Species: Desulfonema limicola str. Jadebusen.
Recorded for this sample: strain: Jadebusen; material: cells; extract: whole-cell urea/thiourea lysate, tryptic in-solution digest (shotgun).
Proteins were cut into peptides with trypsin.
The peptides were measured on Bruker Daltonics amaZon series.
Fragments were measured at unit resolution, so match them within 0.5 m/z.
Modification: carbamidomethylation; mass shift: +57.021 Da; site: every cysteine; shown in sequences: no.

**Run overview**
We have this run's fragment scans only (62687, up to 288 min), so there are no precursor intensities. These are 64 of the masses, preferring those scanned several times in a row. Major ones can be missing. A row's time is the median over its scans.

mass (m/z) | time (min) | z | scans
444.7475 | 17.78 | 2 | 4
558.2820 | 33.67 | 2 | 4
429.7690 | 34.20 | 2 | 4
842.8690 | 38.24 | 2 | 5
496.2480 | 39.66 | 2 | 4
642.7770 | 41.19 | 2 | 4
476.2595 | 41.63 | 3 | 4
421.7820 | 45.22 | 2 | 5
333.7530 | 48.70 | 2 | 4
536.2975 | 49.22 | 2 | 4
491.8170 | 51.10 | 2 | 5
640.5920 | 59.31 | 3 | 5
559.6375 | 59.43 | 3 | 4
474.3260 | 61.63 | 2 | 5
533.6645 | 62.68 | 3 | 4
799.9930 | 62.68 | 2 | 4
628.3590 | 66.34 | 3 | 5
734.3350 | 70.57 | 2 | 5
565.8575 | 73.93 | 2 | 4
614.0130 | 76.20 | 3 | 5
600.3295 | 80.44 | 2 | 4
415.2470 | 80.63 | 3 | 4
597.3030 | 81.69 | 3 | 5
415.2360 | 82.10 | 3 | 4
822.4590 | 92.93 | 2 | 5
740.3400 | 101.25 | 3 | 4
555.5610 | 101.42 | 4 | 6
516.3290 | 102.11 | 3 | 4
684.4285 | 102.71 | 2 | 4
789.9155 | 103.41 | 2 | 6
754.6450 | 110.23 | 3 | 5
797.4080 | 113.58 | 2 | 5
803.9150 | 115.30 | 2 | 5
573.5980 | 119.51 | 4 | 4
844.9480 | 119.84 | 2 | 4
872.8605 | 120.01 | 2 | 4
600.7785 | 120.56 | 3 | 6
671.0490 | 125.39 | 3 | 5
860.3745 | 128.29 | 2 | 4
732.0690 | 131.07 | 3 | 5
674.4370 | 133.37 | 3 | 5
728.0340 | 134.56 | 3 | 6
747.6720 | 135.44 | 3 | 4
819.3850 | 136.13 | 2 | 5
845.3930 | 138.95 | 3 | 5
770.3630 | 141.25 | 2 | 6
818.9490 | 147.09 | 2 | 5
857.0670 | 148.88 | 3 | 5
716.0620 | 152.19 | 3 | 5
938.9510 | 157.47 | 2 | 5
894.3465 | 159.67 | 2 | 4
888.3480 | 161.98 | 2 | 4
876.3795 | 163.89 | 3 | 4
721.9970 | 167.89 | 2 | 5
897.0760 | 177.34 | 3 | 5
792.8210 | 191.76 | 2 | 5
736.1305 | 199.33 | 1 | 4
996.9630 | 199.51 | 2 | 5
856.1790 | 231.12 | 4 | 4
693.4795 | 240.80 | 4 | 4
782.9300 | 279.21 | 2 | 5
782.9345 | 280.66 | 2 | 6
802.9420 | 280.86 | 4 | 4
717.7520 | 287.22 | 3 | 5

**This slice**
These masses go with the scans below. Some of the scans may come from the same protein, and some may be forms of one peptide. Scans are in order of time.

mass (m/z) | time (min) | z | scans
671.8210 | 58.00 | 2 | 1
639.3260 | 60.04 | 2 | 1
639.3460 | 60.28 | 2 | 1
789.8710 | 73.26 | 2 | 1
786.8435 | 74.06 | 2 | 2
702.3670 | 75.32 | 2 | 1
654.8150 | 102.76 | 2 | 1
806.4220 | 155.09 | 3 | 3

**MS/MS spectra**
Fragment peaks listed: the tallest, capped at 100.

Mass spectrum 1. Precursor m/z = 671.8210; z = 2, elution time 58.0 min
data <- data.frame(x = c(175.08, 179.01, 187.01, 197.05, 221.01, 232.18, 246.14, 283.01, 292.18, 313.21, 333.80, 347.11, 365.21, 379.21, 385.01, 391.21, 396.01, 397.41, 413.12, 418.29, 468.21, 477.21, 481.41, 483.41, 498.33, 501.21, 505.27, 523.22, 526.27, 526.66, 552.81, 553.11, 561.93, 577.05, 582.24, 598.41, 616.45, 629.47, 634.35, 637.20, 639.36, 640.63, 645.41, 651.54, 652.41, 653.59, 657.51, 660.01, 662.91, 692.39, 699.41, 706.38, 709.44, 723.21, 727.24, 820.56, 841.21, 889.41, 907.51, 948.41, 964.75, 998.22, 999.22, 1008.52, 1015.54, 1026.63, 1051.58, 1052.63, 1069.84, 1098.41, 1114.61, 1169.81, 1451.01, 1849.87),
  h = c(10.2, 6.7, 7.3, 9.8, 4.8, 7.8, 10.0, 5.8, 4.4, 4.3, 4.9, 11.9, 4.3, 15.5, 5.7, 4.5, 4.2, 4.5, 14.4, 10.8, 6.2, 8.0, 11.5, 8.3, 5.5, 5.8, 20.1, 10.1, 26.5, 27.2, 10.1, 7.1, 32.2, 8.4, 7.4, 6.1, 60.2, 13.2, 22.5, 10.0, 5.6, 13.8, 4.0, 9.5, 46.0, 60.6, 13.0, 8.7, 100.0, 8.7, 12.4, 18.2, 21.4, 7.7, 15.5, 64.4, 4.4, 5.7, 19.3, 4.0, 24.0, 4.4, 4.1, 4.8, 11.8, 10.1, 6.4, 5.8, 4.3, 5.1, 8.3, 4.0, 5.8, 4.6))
Match: GYASGSFGPTTAAR
Confidence in the match: near certain, 99%
Protein: Fumarate hydratase class I (fumA, A0A975BB58)
Fragment ions:
  175.08 y1
  221.01 b2
  246.14 y2
  292.18 b3
  379.21 b4
  418.29 y4
  501.21 y5-H2O
  505.27 b6-H2O
  523.22 b6
  526.66 y11²⁺
  552.81 y12-H2O²⁺
  561.93 y12²⁺
  598.41 y6-H2O
  616.45 y6
  634.35 y13-H2O²⁺
  652.41 b7-H2O
  662.91 precursor-H2O²⁺
  699.41 a8
  709.44 b8-H2O
  727.24 b8
  820.56 y8
  889.41 y9-H2O
  907.51 y9
  964.75 y10
  1008.52 b11-H2O
  1026.63 b11
  1051.58 y11

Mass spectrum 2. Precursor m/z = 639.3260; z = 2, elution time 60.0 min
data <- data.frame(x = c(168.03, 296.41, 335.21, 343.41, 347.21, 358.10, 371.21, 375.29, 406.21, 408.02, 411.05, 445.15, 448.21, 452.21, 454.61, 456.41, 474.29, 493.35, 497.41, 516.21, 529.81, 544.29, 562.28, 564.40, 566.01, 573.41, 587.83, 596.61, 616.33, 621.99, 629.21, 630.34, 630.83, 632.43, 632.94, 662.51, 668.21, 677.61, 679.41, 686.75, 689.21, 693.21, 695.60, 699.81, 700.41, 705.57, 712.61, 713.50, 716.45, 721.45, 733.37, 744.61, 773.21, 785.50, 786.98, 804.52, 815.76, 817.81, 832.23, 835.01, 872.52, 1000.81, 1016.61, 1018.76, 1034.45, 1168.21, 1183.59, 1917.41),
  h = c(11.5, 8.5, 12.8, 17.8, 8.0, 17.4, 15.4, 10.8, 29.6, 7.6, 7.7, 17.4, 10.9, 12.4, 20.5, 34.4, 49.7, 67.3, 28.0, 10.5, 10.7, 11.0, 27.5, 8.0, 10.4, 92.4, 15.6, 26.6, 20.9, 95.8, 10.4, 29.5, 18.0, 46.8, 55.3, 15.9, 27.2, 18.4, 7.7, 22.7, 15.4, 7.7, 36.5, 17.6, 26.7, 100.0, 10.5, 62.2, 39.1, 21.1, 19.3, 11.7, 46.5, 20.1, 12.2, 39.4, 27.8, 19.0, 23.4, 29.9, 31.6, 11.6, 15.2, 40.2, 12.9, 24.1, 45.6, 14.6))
Match: MKDVVIVSACR
Confidence in the match: near certain, 99%
Protein: Acetyl-CoA acetyltransferase (thlA, A0A975BBB3)
Fragment ions:
  335.21 y2
  347.21 a3
  358.10 b3-NH3
  375.29 b3
  406.21 y3
  452.21 y8²⁺
  456.41 b4-H2O
  474.29 b4
  493.35 y4
  573.41 b5
  630.34 precursor-H2O²⁺
  705.57 y6
  785.50 b7
  804.52 y7
  872.52 b8
  1018.76 y9

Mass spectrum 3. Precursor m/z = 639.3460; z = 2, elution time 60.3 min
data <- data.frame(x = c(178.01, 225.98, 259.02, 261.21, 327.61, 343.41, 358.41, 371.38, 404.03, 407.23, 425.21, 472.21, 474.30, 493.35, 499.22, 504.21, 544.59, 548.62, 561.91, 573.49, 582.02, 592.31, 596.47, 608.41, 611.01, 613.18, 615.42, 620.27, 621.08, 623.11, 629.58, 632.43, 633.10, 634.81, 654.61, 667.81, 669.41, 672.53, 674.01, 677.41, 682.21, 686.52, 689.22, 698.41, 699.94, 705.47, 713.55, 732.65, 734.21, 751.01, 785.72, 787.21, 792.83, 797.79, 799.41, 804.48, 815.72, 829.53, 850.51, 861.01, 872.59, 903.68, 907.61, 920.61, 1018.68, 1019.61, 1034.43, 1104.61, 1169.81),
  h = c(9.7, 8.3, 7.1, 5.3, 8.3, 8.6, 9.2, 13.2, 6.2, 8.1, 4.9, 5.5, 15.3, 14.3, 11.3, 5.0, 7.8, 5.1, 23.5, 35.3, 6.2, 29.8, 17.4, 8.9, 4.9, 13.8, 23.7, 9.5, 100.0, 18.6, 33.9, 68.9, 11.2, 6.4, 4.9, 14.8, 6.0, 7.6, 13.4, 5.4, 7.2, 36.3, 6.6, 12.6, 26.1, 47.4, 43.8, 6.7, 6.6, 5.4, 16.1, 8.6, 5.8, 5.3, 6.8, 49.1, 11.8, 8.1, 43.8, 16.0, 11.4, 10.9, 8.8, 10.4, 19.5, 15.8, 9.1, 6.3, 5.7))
The same precursor as scan 2 and at about the same time. Shared peaks include scan 2's b4, b5, b7, b8, y4, y6, y7 and y9.
Match: MKDVVIVSACR
Confidence in the match: near certain, 99%
Protein: Acetyl-CoA acetyltransferase (thlA, A0A975BBB3)
Fragment ions:
  358.41 b3-NH3
  474.30 b4
  493.35 y4
  573.49 b5
  592.31 y5
  669.41 b6-NH3
  686.52 b6
  705.47 y6
  785.72 b7
  804.48 y7
  872.59 b8
  903.68 y8
  1018.68 y9
  1019.61 y9+i

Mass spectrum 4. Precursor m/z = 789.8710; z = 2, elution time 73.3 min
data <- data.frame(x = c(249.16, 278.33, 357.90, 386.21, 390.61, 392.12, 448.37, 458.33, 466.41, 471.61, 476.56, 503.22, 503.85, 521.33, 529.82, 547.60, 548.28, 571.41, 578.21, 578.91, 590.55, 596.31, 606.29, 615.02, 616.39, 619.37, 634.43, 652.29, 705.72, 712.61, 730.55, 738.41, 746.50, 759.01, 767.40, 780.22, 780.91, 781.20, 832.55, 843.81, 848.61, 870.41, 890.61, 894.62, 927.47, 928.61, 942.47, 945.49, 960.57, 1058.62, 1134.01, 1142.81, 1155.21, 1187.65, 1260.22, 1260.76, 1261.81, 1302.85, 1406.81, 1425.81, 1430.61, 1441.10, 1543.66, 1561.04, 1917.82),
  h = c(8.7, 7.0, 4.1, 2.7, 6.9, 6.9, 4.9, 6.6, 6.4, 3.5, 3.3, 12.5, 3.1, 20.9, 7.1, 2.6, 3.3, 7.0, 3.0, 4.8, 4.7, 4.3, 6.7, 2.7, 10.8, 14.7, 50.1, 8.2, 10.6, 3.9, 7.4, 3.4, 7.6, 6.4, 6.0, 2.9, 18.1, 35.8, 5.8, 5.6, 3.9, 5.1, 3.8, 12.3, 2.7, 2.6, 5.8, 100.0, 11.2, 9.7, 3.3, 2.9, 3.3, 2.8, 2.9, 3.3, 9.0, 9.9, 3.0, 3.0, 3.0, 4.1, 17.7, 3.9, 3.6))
Match: YLDELPTQGNESGR
Confidence in the match: near certain, 99%
Protein: Fumarate hydratase class I (fumA, A0A975BB58)
Fragment ions:
  249.16 a2
  392.12 b3
  448.37 y4
  503.22 b4-H2O
  521.33 b4
  529.82 y10²⁺
  616.39 b5-H2O
  619.37 y6
  634.43 b5
  652.29 y12²⁺
  781.20 precursor-H2O²⁺
  832.55 b7
  848.61 y8
  927.47 y9-H2O
  942.47 b8-H2O
  945.49 y9
  960.57 b8
  1058.62 y10
  1187.65 y11
  1260.76 b11
  1302.85 y12

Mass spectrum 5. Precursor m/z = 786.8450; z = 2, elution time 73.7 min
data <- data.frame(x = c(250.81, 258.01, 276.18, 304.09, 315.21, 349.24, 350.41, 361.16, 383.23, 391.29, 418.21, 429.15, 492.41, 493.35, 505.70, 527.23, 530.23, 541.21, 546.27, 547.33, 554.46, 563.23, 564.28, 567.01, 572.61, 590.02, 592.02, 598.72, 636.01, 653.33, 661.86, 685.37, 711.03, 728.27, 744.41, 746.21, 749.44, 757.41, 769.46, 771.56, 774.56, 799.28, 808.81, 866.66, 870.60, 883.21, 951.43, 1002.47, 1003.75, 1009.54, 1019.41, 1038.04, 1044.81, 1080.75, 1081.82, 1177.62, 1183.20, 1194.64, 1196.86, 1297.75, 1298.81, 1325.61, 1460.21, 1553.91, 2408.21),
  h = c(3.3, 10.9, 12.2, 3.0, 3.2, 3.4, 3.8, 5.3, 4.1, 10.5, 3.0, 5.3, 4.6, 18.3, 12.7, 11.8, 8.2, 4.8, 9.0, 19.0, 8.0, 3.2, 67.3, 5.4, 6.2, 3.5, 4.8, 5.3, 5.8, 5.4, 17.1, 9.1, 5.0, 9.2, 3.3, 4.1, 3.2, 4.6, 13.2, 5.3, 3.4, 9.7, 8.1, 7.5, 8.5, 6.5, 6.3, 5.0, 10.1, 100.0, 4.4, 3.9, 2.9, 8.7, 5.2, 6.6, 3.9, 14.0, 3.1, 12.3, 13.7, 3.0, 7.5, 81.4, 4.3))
Match: YSQNAPLNMYDEK
Confidence in the match: near certain, 99%
Protein: Fumarate hydratase class I (fumA, A0A975BB58)
Fragment ions:
  276.18 y2
  361.16 b3-H2O
  391.29 y3
  493.35 b4
  505.70 y8²⁺
  546.27 b5-H2O
  547.33 b5-NH3
  554.46 y4
  564.28 b5
  661.86 y11²⁺
  685.37 y5
  757.41 b7-NH3
  774.56 b7
  799.28 y6
  870.60 b8-H2O
  1002.47 b9-NH3
  1009.54 y8
  1019.41 b9
  1080.75 y9
  1081.82 y9+i
  1177.62 y10-NH3
  1194.64 y10
  1297.75 b11

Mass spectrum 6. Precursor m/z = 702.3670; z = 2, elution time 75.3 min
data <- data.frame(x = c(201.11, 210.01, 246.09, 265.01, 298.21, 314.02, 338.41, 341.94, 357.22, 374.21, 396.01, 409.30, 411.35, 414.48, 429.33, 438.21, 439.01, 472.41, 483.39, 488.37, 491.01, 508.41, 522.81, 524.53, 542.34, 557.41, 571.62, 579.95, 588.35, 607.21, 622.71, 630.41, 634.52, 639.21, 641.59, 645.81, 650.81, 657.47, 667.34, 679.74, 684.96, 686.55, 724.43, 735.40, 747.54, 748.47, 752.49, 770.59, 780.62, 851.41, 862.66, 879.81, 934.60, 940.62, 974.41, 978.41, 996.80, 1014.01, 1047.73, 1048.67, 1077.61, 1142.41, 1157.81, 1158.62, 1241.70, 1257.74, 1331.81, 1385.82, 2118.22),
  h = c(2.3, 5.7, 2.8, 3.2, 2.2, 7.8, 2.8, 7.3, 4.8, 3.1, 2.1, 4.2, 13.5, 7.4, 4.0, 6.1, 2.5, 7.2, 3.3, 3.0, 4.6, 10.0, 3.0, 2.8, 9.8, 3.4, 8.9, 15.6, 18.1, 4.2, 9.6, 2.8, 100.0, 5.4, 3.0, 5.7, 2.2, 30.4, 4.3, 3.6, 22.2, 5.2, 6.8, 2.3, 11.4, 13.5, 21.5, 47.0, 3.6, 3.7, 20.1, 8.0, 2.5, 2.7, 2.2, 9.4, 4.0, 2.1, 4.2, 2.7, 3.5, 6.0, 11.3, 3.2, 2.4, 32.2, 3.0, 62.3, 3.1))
Match: LDQGQDLPQYVK
Confidence in the match: near certain, 99%
Protein: Fumarate hydratase class I (fumA, A0A975BB58)
Fragment ions:
  357.22 b3
  409.30 y3
  414.48 b4
  542.34 b5
  588.35 y10²⁺
  634.52 y5
  657.47 b6
  747.54 y6
  752.49 b7-H2O
  770.59 b7
  862.66 y7
  1047.73 y9
  1048.67 y9+i
  1157.81 y10-H2O
  1257.74 b11

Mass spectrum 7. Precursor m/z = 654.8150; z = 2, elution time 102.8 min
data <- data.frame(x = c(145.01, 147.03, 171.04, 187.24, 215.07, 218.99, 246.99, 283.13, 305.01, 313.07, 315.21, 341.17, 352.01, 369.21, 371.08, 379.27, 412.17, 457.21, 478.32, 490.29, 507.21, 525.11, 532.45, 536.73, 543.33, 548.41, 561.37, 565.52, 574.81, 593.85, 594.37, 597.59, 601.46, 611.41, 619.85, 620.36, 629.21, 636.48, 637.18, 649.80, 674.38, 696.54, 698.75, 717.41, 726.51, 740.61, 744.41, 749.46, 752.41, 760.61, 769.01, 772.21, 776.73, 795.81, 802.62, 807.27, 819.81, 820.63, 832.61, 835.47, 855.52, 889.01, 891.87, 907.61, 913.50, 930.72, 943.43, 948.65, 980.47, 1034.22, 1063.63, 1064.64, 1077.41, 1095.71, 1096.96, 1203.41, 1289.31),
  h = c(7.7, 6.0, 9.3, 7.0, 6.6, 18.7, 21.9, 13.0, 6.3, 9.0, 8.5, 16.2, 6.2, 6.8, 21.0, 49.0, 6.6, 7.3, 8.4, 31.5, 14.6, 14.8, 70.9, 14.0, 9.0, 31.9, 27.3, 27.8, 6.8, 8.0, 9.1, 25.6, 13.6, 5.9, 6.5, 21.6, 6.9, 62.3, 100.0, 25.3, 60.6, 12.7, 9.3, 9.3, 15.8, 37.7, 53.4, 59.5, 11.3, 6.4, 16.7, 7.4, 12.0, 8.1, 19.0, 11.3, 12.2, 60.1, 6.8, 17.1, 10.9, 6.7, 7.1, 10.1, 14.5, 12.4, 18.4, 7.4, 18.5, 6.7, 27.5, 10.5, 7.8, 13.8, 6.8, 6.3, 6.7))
Match: DMNGAALASVTMK
Confidence in the match: near certain, 99%
Protein: Acetyl-CoA acetyltransferase (thlA, A0A975BBB3)
Fragment ions:
  147.03 y1
  218.99 a2
  246.99 b2
  379.27 y3
  478.32 y4
  543.33 b6-NH3
  548.41 y5-NH3
  565.52 y5
  597.59 y12²⁺
  636.48 y6
  726.51 b8-H2O
  744.41 b8
  749.46 y7
  820.63 y8
  913.50 b10-NH3
  930.72 b10 or y10-H2O
  948.65 y10

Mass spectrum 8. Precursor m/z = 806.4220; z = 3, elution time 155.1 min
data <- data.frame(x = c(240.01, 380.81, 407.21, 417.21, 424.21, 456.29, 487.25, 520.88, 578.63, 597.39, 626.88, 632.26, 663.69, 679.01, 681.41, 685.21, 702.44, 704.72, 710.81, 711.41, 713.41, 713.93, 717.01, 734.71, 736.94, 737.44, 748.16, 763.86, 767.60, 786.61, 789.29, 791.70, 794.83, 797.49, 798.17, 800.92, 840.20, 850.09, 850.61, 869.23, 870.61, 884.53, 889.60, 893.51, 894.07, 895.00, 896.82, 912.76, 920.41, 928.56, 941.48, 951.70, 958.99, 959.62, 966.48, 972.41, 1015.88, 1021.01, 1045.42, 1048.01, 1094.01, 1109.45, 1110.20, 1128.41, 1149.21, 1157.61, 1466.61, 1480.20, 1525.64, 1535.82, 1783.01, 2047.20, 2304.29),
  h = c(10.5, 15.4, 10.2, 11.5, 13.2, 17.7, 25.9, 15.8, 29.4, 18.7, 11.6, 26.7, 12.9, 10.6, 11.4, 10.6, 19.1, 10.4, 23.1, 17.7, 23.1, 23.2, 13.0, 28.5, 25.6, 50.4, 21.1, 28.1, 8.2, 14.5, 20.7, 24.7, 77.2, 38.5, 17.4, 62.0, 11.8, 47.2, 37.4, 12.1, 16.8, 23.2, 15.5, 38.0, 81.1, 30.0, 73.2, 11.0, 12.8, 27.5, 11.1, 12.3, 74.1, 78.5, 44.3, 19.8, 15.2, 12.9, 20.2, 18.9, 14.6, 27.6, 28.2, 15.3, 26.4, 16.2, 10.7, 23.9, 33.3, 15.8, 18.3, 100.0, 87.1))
Match: ISGNEMSPEFGIDKDDLLPVLK
Confidence in the match: near certain, 99%
Protein: NADH:flavin oxidoreductase (dnl_04610, A0A975B3S6)
Fragment ions:
  240.01 b3-H2O
  456.29 y4
  520.88 y9²⁺
  578.63 y10²⁺
  632.26 b6
  663.69 y12²⁺
  736.94 y13²⁺
  797.49 y7
  850.09 y15²⁺
  884.53 y16-H2O²⁺
  893.51 y16²⁺
  912.76 y8
  958.99 y17²⁺
  972.41 b18-H2O²⁺
  1021.01 b19-H2O²⁺
  1109.45 y20²⁺
  2304.29 y21

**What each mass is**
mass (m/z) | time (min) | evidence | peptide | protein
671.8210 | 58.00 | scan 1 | GYASGSFGPTTAAR | fumA
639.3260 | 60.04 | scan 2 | MKDVVIVSACR | thlA
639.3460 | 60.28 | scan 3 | MKDVVIVSACR | thlA
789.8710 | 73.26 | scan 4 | YLDELPTQGNESGR | fumA
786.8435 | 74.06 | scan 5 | YSQNAPLNMYDEK | fumA
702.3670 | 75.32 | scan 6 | LDQGQDLPQYVK | fumA
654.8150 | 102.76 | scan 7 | DMNGAALASVTMK | thlA
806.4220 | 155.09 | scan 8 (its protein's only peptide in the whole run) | ISGNEMSPEFGIDKDDLLPVLK | NADH:flavin oxidoreductase (A0A975B3S6) (rests on one peptide)

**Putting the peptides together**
- Scans 1, 4, 5 and 6: 4 peptides of Fumarate hydratase class I (fumA, A0A975BB58). These scans cover residues 144-156, 250-263, 400-411 and 426-439 of its 535 residues.
- Scans 2, 3 and 7: 2 peptides of Acetyl-CoA acetyltransferase (thlA, A0A975BBB3). These scans cover residues 1-11 and 23-35 of its 416 residues.